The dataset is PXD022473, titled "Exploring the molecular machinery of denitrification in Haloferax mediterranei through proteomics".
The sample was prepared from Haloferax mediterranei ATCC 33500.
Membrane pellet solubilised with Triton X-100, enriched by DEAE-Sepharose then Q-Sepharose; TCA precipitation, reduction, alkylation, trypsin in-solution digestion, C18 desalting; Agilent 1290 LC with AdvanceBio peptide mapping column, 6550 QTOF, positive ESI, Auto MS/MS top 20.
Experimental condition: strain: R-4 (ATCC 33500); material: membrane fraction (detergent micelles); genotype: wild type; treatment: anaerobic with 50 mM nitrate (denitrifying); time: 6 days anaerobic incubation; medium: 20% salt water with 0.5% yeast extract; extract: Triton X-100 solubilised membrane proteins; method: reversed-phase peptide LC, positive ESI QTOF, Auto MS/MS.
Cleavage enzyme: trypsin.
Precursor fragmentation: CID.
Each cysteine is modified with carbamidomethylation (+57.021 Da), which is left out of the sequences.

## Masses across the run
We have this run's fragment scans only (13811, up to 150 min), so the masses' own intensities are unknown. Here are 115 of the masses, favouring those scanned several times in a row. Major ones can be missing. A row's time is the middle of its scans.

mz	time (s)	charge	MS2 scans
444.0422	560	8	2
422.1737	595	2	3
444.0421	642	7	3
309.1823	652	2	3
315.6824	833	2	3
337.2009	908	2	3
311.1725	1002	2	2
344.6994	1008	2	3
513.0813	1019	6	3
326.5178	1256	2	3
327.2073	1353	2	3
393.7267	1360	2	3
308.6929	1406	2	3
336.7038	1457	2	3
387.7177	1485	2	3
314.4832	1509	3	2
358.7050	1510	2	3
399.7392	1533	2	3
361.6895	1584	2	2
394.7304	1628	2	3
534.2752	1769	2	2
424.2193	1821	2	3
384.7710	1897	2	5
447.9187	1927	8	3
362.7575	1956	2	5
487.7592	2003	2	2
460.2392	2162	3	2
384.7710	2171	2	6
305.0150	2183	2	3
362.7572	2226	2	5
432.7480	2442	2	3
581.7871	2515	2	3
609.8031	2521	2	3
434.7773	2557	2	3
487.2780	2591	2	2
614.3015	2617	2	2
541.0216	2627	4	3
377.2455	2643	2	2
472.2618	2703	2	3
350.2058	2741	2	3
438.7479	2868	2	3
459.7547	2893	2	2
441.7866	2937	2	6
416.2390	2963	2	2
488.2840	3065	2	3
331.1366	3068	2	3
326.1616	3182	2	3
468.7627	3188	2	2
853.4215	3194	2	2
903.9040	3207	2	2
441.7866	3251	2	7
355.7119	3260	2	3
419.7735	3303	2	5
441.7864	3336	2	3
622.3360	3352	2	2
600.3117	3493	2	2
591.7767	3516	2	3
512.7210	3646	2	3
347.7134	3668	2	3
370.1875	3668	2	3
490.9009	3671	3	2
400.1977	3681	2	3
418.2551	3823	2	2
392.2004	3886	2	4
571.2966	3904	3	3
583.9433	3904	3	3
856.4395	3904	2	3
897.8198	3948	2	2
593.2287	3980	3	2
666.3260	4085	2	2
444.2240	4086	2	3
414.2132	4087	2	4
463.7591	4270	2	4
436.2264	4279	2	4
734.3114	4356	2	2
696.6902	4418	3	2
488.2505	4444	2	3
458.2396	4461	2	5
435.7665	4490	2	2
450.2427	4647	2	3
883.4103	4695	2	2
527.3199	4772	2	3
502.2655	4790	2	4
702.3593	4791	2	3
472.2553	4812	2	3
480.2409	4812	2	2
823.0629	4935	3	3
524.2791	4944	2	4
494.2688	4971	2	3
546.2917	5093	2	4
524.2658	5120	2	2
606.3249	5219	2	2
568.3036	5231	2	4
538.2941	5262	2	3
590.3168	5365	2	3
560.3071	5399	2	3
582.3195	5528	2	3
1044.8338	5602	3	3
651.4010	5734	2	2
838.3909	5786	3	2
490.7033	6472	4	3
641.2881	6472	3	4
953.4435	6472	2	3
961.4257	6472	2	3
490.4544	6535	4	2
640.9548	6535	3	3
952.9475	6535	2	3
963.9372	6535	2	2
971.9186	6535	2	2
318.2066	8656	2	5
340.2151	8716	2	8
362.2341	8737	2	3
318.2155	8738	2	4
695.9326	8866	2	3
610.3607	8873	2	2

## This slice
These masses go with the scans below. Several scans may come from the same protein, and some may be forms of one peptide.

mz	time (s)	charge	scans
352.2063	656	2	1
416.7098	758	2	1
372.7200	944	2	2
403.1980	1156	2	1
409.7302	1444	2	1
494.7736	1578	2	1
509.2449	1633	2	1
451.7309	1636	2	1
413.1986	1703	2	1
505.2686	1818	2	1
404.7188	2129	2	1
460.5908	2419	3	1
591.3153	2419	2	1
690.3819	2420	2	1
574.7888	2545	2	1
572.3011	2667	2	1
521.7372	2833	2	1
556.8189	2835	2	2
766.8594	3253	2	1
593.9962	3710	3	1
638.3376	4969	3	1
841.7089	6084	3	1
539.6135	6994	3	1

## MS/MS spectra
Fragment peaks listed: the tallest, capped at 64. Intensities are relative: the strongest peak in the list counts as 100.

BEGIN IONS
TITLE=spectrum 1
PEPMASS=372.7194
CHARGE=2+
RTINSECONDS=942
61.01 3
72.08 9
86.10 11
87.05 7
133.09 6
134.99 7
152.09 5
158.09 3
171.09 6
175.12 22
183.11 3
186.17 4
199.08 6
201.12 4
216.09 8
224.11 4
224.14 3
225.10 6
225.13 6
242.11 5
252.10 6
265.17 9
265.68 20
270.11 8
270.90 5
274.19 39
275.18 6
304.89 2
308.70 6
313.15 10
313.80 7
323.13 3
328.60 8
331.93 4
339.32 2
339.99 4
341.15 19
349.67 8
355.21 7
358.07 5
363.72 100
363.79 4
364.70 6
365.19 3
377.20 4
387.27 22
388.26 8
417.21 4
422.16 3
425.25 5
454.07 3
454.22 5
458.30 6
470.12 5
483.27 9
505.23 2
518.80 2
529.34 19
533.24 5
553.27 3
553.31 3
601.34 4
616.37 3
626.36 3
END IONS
Possible sequences:
1. QSAALVR: high, 99%
Annotated peaks:
m/z 175.12: y1
m/z 274.19: y2
m/z 387.27: y3
m/z 458.30: y4
m/z 529.34: y5
m/z 265.17: y5++
m/z 616.37: y6
m/z 216.09: b2
m/z 158.09: y1-NH3
m/z 270.11: b3-NH3
m/z 341.15: b4-NH3
m/z 454.22: b5-NH3
m/z 553.31: b6-NH3
m/z 363.72: precursor-H2O++
m/z 72.08: Imm-V
m/z 86.10: Imm-L/I

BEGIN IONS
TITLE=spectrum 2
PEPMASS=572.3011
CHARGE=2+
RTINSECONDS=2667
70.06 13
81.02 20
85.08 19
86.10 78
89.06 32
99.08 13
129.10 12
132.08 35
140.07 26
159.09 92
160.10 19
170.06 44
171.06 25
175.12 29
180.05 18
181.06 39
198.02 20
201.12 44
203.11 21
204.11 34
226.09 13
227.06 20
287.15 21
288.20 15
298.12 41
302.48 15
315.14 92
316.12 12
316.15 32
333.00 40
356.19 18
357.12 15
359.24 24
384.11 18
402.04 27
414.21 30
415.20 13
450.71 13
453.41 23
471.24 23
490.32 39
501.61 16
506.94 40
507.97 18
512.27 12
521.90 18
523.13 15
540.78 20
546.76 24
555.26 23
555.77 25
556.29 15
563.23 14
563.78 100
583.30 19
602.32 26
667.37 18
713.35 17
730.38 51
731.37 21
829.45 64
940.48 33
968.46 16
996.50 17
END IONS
Possible sequences:
1. WQVQQDALR: fairly high, 90%
Annotated peaks:
m/z 175.12: y1
m/z 288.20: y2
m/z 359.24: y3
m/z 602.32: y5
m/z 730.38: y6
m/z 829.45: y7
m/z 315.14: b2
m/z 414.21: b3
m/z 713.35: y6-NH3
m/z 940.48: y8-NH3
m/z 298.12: b2-NH3
m/z 287.15: a2
m/z 563.78: precursor-NH3++
m/z 356.19: internal QVQ
m/z 86.10: Imm-L/I
m/z 159.09: Imm-W

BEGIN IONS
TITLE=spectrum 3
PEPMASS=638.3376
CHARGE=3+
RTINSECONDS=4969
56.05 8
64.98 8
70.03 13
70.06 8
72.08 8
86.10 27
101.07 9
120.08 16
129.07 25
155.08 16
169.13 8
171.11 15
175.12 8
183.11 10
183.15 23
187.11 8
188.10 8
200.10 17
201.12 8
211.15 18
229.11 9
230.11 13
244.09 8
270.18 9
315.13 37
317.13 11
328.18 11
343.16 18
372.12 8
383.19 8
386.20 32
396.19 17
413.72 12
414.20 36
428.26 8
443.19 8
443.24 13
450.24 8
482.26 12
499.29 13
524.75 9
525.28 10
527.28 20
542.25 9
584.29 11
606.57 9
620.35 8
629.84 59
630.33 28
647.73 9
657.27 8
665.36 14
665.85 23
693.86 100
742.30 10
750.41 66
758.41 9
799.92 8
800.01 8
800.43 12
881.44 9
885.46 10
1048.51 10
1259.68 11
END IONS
Possible sequences:
1. AGADVLGAPLYQHLGGAFR: high, 99%
Annotated peaks:
m/z 175.12: y1
m/z 450.24: y4
m/z 620.35: y6
m/z 885.46: y8
m/z 443.24: y8++
m/z 1048.51: y9
m/z 629.84: y11++
m/z 665.36: y12++
m/z 693.86: y13++
m/z 750.41: y14++
m/z 129.07: b2
m/z 200.10: b3
m/z 315.13: b4
m/z 414.20: b5
m/z 527.28: b6
m/z 584.29: b7
m/z 396.19: b5-H2O
m/z 386.20: a5
m/z 499.29: a6
m/z 328.18: internal DVL
m/z 343.16: internal GADV
m/z 72.08: Imm-V
m/z 86.10: Imm-L/I
m/z 120.08: Imm-F

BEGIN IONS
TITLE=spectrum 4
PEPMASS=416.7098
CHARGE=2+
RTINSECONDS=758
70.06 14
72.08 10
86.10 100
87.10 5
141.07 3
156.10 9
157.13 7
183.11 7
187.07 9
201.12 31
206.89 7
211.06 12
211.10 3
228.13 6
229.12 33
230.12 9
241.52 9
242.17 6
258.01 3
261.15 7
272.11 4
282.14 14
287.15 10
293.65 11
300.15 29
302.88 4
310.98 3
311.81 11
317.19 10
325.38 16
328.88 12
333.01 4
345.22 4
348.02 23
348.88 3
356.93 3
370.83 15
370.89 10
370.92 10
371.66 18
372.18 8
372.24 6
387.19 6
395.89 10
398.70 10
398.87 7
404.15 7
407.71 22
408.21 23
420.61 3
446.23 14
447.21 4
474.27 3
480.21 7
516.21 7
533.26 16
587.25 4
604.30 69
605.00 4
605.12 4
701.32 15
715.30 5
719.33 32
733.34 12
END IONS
Possible sequences:
1. LDASEAAR: medium, 75%
2. anything else: very low, 25%
Annotated peaks:
m/z 317.19: y3
m/z 446.23: y4
m/z 533.26: y5
m/z 604.30: y6
m/z 719.33: y7
m/z 229.12: b2
m/z 300.15: b3
m/z 387.19: b4
m/z 587.25: b6
m/z 293.65: y6-H2O++
m/z 701.32: y7-H2O
m/z 282.14: b3-H2O
m/z 201.12: a2
m/z 407.71: precursor-H2O++
m/z 86.10: Imm-L/I

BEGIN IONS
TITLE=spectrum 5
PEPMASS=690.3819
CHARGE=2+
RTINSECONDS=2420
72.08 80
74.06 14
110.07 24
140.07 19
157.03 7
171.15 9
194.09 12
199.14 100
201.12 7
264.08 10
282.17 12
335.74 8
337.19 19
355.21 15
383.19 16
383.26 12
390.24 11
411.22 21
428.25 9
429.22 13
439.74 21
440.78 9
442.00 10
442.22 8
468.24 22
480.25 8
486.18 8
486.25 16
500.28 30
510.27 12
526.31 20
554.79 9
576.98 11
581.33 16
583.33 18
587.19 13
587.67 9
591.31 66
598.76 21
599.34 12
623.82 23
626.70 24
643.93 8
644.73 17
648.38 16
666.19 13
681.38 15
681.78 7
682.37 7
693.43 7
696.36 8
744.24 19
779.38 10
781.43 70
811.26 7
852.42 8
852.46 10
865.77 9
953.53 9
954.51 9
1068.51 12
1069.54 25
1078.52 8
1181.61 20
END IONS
Possible sequences:
1. VVIDTAPTGHTLR: high, 99%
Annotated peaks:
m/z 526.31: y4
m/z 583.33: y5
m/z 781.43: y7
m/z 852.46: y8
m/z 953.53: y9
m/z 1068.51: y10
m/z 1181.61: y11
m/z 591.31: y11++
m/z 199.14: b2
m/z 599.34: b6
m/z 581.33: b6-H2O
m/z 171.15: a2
m/z 681.38: precursor-H2O++
m/z 72.08: Imm-V
m/z 110.07: Imm-H

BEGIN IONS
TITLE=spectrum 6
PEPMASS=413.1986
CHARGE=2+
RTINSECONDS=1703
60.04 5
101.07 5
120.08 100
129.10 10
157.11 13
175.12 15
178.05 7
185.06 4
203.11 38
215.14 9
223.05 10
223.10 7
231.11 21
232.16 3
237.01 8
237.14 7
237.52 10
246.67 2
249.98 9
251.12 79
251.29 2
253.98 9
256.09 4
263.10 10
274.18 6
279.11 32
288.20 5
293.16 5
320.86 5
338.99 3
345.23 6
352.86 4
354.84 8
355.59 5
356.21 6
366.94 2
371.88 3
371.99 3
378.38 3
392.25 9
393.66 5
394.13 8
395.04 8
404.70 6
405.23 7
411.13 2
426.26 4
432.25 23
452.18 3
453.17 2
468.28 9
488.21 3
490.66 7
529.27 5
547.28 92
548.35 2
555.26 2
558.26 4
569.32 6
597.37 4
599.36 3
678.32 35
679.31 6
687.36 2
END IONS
Possible sequences:
1. FMDSAVR: fairly high, 85%
2. anything else: very low, 15%
Annotated peaks:
m/z 274.18: y2
m/z 345.23: y3
m/z 547.28: y5
m/z 678.32: y6
m/z 157.11: y1-H2O
m/z 529.27: y5-H2O
m/z 251.12: a2
m/z 60.04: Imm-S
m/z 120.08: Imm-F

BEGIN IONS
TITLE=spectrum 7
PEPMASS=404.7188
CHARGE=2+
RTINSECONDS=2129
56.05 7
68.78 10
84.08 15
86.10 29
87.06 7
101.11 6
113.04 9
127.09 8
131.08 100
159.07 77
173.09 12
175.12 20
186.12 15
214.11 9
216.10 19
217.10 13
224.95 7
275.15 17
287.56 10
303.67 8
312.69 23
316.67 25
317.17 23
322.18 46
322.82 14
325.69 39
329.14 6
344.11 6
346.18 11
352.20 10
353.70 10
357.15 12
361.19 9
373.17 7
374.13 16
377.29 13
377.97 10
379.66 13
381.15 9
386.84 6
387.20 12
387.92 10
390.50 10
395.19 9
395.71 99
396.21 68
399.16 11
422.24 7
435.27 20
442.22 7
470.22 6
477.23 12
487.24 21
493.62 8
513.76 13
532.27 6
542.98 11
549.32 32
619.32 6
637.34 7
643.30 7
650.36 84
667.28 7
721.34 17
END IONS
Possible sequences:
1. SATNLFR: high, 98%
Annotated peaks:
m/z 175.12: y1
m/z 322.18: y2
m/z 435.27: y3
m/z 549.32: y4
m/z 650.36: y5
m/z 159.07: b2
m/z 317.17: y5-NH3++
m/z 352.20: y6-H2O++
m/z 470.22: b5-NH3
m/z 131.08: a2
m/z 395.71: precursor-H2O++
m/z 86.10: Imm-L/I

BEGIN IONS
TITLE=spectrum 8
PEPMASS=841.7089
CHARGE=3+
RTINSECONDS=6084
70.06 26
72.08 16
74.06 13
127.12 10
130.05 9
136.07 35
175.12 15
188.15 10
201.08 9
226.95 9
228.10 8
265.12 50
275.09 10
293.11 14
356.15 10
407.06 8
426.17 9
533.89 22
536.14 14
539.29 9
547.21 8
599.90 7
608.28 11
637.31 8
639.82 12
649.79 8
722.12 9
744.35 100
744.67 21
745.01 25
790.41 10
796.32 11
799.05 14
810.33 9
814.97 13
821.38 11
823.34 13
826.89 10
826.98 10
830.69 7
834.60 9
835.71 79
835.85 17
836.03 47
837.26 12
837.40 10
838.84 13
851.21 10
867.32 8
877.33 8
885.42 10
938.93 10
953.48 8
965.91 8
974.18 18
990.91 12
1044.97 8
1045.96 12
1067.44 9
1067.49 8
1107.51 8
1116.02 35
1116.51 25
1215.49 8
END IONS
Possible sequences: no peptide assigned

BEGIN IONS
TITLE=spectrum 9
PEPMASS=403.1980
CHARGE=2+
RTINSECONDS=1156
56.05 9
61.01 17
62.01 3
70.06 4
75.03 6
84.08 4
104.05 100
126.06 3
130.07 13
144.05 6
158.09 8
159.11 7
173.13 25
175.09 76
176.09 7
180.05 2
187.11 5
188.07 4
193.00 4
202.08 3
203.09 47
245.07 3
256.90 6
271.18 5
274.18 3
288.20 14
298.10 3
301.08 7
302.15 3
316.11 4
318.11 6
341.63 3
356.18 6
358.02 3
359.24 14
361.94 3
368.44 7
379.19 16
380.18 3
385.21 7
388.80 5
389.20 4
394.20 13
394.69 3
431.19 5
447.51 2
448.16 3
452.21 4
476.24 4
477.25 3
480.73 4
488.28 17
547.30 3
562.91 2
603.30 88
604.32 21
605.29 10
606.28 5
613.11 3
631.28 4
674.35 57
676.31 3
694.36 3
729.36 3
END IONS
Possible sequences:
1. MADEALR: high, 98%
Annotated peaks:
m/z 359.24: y3
m/z 488.28: y4
m/z 603.30: y5
m/z 302.15: y5++
m/z 674.35: y6
m/z 203.09: b2
m/z 318.11: b3
m/z 631.28: b6
m/z 158.09: y1-NH3
m/z 271.18: y2-NH3
m/z 175.09: a2
m/z 394.20: precursor-H2O++
m/z 394.69: precursor-NH3++
m/z 104.05: Imm-M

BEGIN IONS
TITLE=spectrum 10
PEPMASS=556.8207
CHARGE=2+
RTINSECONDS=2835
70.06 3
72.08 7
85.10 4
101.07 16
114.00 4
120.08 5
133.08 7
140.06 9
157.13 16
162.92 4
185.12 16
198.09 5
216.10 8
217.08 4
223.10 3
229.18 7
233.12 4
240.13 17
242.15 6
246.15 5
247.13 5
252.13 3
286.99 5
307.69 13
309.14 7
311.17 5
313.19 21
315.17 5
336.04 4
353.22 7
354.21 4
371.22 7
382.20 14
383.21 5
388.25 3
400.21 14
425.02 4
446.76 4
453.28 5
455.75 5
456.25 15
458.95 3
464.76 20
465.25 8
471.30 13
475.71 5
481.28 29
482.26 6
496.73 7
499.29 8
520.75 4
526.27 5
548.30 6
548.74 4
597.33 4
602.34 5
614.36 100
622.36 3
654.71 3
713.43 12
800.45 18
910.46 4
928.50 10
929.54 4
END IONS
Possible sequences:
1. ALQSVPSALAR: high, 98%
Annotated peaks:
m/z 246.15: y2
m/z 614.36: y6
m/z 307.69: y6++
m/z 713.43: y7
m/z 800.45: y8
m/z 928.50: y9
m/z 464.76: y9++
m/z 313.19: b3
m/z 400.21: b4
m/z 499.29: b5
m/z 597.33: y6-NH3
m/z 455.75: y9-H2O++
m/z 456.25: y9-NH3++
m/z 382.20: b4-H2O
m/z 481.28: b5-H2O
m/z 482.26: b5-NH3
m/z 157.13: a2
m/z 198.09: internal QS-H2O
m/z 216.10: internal QS
m/z 70.06: Imm-P
m/z 72.08: Imm-V
m/z 101.07: Imm-Q

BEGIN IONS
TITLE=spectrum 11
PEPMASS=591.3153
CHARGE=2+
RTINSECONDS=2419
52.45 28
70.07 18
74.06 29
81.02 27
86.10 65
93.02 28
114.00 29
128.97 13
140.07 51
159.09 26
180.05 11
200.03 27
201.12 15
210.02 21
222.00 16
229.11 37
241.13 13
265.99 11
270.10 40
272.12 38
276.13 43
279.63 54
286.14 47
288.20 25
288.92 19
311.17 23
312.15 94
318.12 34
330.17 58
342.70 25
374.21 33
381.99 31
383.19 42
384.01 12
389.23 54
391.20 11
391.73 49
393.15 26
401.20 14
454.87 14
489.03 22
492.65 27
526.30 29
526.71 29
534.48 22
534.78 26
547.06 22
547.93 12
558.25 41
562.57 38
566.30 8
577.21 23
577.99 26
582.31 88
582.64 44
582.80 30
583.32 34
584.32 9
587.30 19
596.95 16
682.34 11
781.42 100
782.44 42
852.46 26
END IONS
Compared with scan 5, this peptide measures about 198.13 Da lighter. Recurring here: scan 5's y4, y5, y7 and y8. Shifted by that mass: that scan's b6 to 401.20 (b4 here).
Possible sequences:
1. IDTAPTGHTLR: high, 99%
Annotated peaks:
m/z 526.30: y4
m/z 583.32: y5
m/z 781.42: y7
m/z 852.46: y8
m/z 534.78: y10++
m/z 229.11: b2
m/z 330.17: b3
m/z 401.20: b4
m/z 566.30: y5-NH3
m/z 383.19: b4-H2O
m/z 582.31: precursor-H2O++
m/z 582.80: precursor-NH3++
m/z 70.07: Imm-P
m/z 74.06: Imm-T
m/z 86.10: Imm-L/I

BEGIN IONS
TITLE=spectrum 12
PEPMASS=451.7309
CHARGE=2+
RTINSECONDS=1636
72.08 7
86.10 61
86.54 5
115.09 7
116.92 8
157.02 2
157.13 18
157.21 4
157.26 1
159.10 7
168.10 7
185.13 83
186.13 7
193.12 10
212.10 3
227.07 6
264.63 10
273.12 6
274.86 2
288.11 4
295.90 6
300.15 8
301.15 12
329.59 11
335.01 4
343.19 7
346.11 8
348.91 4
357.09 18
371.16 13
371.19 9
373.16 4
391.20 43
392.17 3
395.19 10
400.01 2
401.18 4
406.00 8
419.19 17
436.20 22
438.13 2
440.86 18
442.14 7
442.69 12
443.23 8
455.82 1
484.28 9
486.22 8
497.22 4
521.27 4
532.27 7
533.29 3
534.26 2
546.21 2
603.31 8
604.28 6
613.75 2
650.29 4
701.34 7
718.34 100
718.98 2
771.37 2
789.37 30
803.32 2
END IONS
Possible sequences:
1. IADALEDR: high, 98%
Annotated peaks:
m/z 419.19: y3
m/z 532.27: y4
m/z 603.31: y5
m/z 718.34: y6
m/z 789.37: y7
m/z 395.19: y7++
m/z 185.13: b2
m/z 300.15: b3
m/z 371.19: b4
m/z 484.28: b5
m/z 273.12: y2-NH3
m/z 401.18: y3-H2O
m/z 771.37: y7-H2O
m/z 443.23: precursor-NH3++
m/z 86.10: Imm-L/I

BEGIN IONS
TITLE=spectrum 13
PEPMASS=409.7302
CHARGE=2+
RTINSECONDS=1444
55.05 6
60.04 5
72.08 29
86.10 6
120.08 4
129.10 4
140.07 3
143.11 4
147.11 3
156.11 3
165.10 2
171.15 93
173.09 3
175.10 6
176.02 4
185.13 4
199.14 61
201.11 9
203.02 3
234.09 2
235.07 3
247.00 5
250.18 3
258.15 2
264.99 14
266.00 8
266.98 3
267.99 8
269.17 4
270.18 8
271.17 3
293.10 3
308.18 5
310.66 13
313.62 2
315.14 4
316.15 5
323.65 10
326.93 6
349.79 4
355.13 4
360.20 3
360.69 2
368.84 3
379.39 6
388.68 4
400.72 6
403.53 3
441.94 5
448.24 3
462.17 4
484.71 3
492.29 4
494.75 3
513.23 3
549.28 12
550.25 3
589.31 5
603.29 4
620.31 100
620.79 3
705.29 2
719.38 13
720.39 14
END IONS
Possible sequences:
1. VVATCLR: fairly high, 85%
2. anything else: very low, 15%
Annotated peaks:
m/z 448.24: y3
m/z 549.28: y4
m/z 620.31: y5
m/z 310.66: y5++
m/z 719.38: y6
m/z 360.20: y6++
m/z 199.14: b2
m/z 603.29: y5-NH3
m/z 171.15: a2
m/z 400.72: precursor-H2O++
m/z 72.08: Imm-V
m/z 86.10: Imm-L/I

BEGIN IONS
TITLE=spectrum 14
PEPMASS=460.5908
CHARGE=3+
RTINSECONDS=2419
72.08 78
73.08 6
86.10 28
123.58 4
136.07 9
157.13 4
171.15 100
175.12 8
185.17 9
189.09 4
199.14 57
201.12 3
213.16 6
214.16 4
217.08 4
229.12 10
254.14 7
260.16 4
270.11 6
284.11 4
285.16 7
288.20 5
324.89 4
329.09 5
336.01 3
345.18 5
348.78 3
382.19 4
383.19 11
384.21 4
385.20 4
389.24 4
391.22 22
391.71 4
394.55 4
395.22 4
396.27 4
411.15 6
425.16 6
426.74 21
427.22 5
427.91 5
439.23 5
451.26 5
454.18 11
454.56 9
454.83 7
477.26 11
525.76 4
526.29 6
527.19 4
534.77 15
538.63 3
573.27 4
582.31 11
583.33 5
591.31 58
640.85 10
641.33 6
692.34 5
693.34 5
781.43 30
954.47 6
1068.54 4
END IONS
Same neutral mass as scan 5, at another charge and at about the same time. Shared peaks include that scan's b2, y5, y7 and y11++.
Possible sequences:
1. VVIDTAPTGHTLR: high, 99%
Annotated peaks:
m/z 175.12: y1
m/z 288.20: y2
m/z 583.33: y5
m/z 781.43: y7
m/z 391.22: y7++
m/z 426.74: y8++
m/z 477.26: y9++
m/z 1068.54: y10
m/z 534.77: y10++
m/z 591.31: y11++
m/z 640.85: y12++
m/z 199.14: b2
m/z 525.76: y10-H2O++
m/z 582.31: y11-H2O++
m/z 171.15: a2
m/z 229.12: internal ID
m/z 72.08: Imm-V
m/z 86.10: Imm-L/I

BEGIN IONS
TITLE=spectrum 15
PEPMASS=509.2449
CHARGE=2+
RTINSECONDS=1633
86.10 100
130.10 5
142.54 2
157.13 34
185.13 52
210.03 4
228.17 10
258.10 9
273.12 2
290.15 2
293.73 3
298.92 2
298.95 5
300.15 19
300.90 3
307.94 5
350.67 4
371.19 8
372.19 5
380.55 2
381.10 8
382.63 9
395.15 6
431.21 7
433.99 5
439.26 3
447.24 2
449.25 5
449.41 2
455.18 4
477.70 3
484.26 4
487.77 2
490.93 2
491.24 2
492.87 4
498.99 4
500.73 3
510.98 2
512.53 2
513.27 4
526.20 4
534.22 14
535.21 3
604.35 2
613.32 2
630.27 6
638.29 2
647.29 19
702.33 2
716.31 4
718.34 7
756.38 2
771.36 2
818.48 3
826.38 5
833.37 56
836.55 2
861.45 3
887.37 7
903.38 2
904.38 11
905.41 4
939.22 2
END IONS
Against scan 12, the neutral mass is about 115.03 Da heavier. Recurring here: that scan's b2, b3 and b4. Moved by the same mass: scan 12's y3 to 534.22 (y4 here), y4 to 647.29 (y5 here), y5 to 718.34 (y6 here), y6 to 833.37 (y7 here).
Possible sequences:
1. IADALEDRD: high, 99%
Annotated peaks:
m/z 534.22: y4
m/z 647.29: y5
m/z 718.34: y6
m/z 833.37: y7
m/z 185.13: b2
m/z 300.15: b3
m/z 371.19: b4
m/z 613.32: b6
m/z 273.12: y2-NH3
m/z 630.27: y5-NH3
m/z 350.67: y6-H2O++
m/z 887.37: y8-NH3
m/z 157.13: a2
m/z 500.73: precursor-NH3++
m/z 86.10: Imm-L/I

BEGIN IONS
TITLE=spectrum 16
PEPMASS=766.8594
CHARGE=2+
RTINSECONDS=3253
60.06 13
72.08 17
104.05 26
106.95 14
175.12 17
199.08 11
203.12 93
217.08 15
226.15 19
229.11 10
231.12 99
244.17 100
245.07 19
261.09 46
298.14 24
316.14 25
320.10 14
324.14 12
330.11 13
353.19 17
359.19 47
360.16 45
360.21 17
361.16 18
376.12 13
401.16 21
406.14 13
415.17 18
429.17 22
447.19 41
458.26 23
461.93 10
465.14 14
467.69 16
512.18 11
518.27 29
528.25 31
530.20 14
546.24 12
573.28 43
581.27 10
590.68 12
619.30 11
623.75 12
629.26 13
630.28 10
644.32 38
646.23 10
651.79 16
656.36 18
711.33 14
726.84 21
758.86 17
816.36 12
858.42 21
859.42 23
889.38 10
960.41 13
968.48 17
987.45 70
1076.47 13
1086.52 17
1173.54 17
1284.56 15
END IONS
Possible sequences:
1. VMESVEDVADVDPK: high, 99%
Annotated peaks:
m/z 244.17: y2
m/z 359.19: y3
m/z 458.26: y4
m/z 573.28: y5
m/z 644.32: y6
m/z 858.42: y8
m/z 987.45: y9
m/z 1086.52: y10
m/z 1173.54: y11
m/z 651.79: y12++
m/z 231.12: b2
m/z 360.16: b3
m/z 447.19: b4
m/z 889.38: b8
m/z 960.41: b9
m/z 226.15: y2-H2O
m/z 429.17: b4-H2O
m/z 528.25: b5-H2O
m/z 203.12: a2
m/z 217.08: internal ES
m/z 261.09: internal ME
m/z 72.08: Imm-V
m/z 104.05: Imm-M
m/z 859.42: y8 M+1

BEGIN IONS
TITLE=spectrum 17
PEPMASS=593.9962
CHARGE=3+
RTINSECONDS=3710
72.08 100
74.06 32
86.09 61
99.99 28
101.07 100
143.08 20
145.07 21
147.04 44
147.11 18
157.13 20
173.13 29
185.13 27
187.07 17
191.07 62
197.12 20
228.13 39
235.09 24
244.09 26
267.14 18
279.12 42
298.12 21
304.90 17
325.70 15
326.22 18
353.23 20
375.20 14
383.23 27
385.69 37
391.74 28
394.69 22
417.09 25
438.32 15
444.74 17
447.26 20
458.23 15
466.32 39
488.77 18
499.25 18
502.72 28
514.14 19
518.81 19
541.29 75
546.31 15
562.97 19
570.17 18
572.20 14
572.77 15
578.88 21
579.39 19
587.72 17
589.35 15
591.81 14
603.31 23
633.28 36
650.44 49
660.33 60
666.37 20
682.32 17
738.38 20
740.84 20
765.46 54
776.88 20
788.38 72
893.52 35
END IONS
Possible sequences:
1. RVPLLADQVQGEDALR: high, 99%
Annotated peaks:
m/z 603.31: y5
m/z 660.33: y6
m/z 788.38: y7
m/z 353.23: b3
m/z 466.32: b4
m/z 579.39: b5
m/z 650.44: b6
m/z 765.46: b7
m/z 383.23: b7++
m/z 893.52: b8
m/z 447.26: b8++
m/z 589.35: b11++
m/z 385.69: y7-H2O++
m/z 499.25: y9-H2O++
m/z 738.38: b14-NH3++
m/z 72.08: Imm-V
m/z 86.09: Imm-L/I

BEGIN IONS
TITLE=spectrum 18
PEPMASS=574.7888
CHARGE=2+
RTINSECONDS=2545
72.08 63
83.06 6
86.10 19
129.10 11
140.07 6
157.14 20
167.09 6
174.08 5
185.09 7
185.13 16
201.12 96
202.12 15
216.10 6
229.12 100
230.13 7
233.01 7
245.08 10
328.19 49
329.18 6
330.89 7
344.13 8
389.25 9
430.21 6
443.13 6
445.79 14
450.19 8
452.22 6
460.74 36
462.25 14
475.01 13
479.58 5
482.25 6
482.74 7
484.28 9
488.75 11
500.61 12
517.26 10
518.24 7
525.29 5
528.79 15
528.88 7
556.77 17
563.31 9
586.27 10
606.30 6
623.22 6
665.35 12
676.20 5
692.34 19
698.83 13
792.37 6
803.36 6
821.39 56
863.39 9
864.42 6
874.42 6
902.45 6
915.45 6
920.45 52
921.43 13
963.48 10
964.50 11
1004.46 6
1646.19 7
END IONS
Possible sequences:
1. DLVEETDLSK: high, 99%
Annotated peaks:
m/z 462.25: y4
m/z 563.31: y5
m/z 692.34: y6
m/z 821.39: y7
m/z 920.45: y8
m/z 460.74: y8++
m/z 229.12: b2
m/z 328.19: b3
m/z 586.27: b5
m/z 915.45: b8
m/z 129.10: y1-H2O
m/z 902.45: y8-H2O
m/z 452.22: y8-NH3++
m/z 201.12: a2
m/z 72.08: Imm-V
m/z 86.10: Imm-L/I

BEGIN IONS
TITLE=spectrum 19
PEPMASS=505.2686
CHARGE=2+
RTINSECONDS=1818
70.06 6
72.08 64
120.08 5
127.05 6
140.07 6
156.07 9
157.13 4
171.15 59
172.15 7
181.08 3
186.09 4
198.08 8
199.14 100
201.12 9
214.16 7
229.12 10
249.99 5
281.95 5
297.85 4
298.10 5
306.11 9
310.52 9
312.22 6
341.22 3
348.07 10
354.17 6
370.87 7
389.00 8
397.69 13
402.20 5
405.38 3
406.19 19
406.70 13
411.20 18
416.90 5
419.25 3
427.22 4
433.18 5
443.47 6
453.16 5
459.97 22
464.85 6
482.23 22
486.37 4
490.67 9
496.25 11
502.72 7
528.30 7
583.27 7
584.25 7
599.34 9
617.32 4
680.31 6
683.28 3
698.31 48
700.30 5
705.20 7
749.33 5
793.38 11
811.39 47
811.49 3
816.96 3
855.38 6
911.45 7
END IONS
Against scan 5, the neutral mass is about 370.23 Da lighter. Shared peaks include that scan's b2 and b6. Moved by the same mass: scan 5's y4 to 156.07 (y1 here), y7 to 411.20 (y4 here), y8 to 482.23 (y5 here), y11 to 811.39 (y8 here).
Possible sequences:
1. VVIDTAPTGH: high, 98%
Annotated peaks:
m/z 156.07: y1
m/z 411.20: y4
m/z 482.23: y5
m/z 698.31: y7
m/z 811.39: y8
m/z 199.14: b2
m/z 312.22: b3
m/z 528.30: b5
m/z 599.34: b6
m/z 680.31: y7-H2O
m/z 793.38: y8-H2O
m/z 171.15: a2
m/z 496.25: precursor-H2O++
m/z 201.12: internal ID-CO
m/z 229.12: internal ID
m/z 72.08: Imm-V

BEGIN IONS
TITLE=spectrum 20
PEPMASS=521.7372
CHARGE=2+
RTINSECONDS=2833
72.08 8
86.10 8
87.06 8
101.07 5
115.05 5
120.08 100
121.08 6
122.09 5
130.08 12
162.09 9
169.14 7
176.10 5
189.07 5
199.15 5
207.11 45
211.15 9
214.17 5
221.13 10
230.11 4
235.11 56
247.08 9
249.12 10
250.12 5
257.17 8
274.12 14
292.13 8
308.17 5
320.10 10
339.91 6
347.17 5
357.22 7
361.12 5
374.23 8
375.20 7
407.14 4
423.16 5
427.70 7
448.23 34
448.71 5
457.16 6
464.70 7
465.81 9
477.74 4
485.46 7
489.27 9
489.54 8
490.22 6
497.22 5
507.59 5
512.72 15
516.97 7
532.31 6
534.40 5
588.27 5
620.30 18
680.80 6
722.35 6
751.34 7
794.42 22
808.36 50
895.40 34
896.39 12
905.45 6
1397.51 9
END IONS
Possible sequences:
1. FSGMMDNIK: high, 99%
Annotated peaks:
m/z 489.27: y4
m/z 620.30: y5
m/z 751.34: y6
m/z 808.36: y7
m/z 895.40: y8
m/z 235.11: b2
m/z 292.13: b3
m/z 423.16: b4
m/z 130.08: y1-NH3
m/z 274.12: b3-H2O
m/z 207.11: a2
m/z 512.72: precursor-H2O++
m/z 320.10: internal GMM
m/z 361.12: internal MDN
m/z 407.14: internal SGMM
m/z 86.10: Imm-L/I
m/z 87.06: Imm-N
m/z 120.08: Imm-F
m/z 121.08: Imm-F M+1

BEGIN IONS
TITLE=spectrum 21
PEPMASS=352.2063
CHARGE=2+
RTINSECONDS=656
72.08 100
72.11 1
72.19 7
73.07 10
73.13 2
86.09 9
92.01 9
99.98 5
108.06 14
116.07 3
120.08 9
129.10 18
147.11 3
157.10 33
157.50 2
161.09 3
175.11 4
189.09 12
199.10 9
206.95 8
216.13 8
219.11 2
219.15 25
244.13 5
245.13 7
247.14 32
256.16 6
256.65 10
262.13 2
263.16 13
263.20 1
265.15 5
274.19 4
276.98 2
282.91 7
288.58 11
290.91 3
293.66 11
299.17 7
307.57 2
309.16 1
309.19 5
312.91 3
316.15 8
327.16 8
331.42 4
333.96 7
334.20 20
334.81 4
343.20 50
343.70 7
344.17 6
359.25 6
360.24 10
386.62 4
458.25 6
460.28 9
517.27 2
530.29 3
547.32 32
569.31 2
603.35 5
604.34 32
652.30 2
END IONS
Possible sequences:
1. VGSTIAR: high, 98%
Annotated peaks:
m/z 460.28: y4
m/z 547.32: y5
m/z 604.34: y6
m/z 157.10: b2
m/z 244.13: b3
m/z 458.25: b5
m/z 530.29: y5-NH3
m/z 265.15: y5-H2O++
m/z 327.16: b4-H2O
m/z 129.10: a2
m/z 216.13: a3
m/z 343.20: precursor-H2O++
m/z 343.70: precursor-NH3++
m/z 161.09: internal ST-CO
m/z 189.09: internal ST
m/z 72.08: Imm-V

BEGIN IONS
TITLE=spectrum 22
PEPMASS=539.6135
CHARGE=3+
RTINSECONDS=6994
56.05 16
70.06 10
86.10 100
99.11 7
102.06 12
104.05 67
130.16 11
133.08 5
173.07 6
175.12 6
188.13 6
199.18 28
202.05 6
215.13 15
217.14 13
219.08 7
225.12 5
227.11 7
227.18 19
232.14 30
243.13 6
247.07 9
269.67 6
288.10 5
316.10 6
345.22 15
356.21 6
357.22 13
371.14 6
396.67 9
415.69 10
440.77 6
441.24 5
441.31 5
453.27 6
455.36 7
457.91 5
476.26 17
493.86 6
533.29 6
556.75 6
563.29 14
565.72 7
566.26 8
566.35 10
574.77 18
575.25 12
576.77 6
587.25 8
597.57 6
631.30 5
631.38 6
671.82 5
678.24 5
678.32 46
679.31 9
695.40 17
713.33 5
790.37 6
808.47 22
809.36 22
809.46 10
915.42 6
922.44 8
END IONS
Possible sequences:
1. LLELPELMDSMLGR: high, 99%
Annotated peaks:
m/z 175.12: y1
m/z 232.14: y2
m/z 345.22: y3
m/z 476.26: y4
m/z 563.29: y5
m/z 678.32: y6
m/z 809.36: y7
m/z 922.44: y8
m/z 574.77: y10++
m/z 227.18: b2
m/z 356.21: b3
m/z 566.35: b5
m/z 695.40: b6
m/z 808.47: b7
m/z 396.67: y7-NH3++
m/z 566.26: y10-NH3++
m/z 199.18: a2
m/z 219.08: internal SM
m/z 243.13: internal LE
m/z 247.07: internal MD
m/z 453.27: internal LELP
m/z 70.06: Imm-P
m/z 86.10: Imm-L/I
m/z 104.05: Imm-M

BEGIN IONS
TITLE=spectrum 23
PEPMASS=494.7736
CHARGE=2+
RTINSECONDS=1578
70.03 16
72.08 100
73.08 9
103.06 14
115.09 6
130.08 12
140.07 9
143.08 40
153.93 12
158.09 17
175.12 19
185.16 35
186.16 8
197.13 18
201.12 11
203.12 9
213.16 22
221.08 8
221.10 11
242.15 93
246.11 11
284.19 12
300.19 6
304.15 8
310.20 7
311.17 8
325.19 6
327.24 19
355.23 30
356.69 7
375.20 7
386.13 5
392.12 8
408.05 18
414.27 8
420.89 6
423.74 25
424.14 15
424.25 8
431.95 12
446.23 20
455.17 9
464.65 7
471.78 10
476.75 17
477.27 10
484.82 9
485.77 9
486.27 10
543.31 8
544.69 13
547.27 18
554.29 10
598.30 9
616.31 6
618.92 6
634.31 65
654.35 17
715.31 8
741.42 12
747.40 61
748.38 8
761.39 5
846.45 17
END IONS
Possible sequences:
1. AAVLSTAAER: high, 99%
Annotated peaks:
m/z 175.12: y1
m/z 375.20: y3
m/z 446.23: y4
m/z 547.27: y5
m/z 634.31: y6
m/z 747.40: y7
m/z 846.45: y8
m/z 423.74: y8++
m/z 143.08: b2
m/z 242.15: b3
m/z 355.23: b4
m/z 543.31: b6
m/z 158.09: y1-NH3
m/z 616.31: y6-H2O
m/z 424.25: b5-H2O
m/z 115.09: a2
m/z 485.77: precursor-H2O++
m/z 486.27: precursor-NH3++
m/z 185.16: internal VL-CO
m/z 213.16: internal VL
m/z 300.19: internal VLS
m/z 72.08: Imm-V

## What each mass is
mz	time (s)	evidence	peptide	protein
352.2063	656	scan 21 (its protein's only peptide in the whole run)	VGSTIAR	abcP (rests on one peptide)
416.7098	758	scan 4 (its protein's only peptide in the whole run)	LDASEAAR (uncertain)	acd, if the peptide is right (rests on one peptide)
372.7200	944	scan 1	QSAALVR	DUF7847 domain-containing protein (I3R9J8)
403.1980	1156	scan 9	MADEALR	DUF7847 domain-containing protein (I3R9J8)
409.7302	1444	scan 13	VVATCLR	arsA
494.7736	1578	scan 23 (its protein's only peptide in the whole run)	AAVLSTAAER	gltA (rests on one peptide)
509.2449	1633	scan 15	IADALEDRD	Glycine-rich protein (I3R3T5)
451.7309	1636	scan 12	IADALEDR	Glycine-rich protein (I3R3T5)
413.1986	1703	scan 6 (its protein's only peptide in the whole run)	FMDSAVR	Uncharacterized protein (I3R9N3) (rests on one peptide)
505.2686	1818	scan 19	VVIDTAPTGH	arsA
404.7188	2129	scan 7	SATNLFR	arsA
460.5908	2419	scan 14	VVIDTAPTGHTLR	arsA
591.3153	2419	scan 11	IDTAPTGHTLR	arsA
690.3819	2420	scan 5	VVIDTAPTGHTLR	arsA
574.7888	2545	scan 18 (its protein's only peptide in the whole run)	DLVEETDLSK	MarR family regulator (I3RBC2) (rests on one peptide)
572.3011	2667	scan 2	WQVQQDALR	arsA
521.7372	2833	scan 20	FSGMMDNIK	arsA
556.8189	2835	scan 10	ALQSVPSALAR	DUF7847 domain-containing protein (I3R9J8)
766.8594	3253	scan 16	VMESVEDVADVDPK	arsA
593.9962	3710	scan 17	RVPLLADQVQGEDALR	arsA
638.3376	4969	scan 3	AGADVLGAPLYQHLGGAFR	eno
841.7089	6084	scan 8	not assigned	-
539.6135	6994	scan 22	LLELPELMDSMLGR	arsA

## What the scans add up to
- Scans 1, 9 and 10: 3 peptides of DUF7847 domain-containing protein (HFX_5073, I3R9J8). These scans cover residues 6-16, 70-76 and 174-180 of its 273 residues.
- Scans 2, 5, 7, 11, 13, 14, 16, 17, 19, 20 and 22: 10 peptides of Arsenic ABC transporter ATPase (arsA, I3R2E6). These scans cover residues 214-240, 248-256, 331-344, 361-376 and 382-404 of its 404 residues.
- Scans 12 and 15: 2 peptides of Glycine-rich protein (HFX_1182, I3R3T5). These scans cover residues 130-138 of its 138 residues.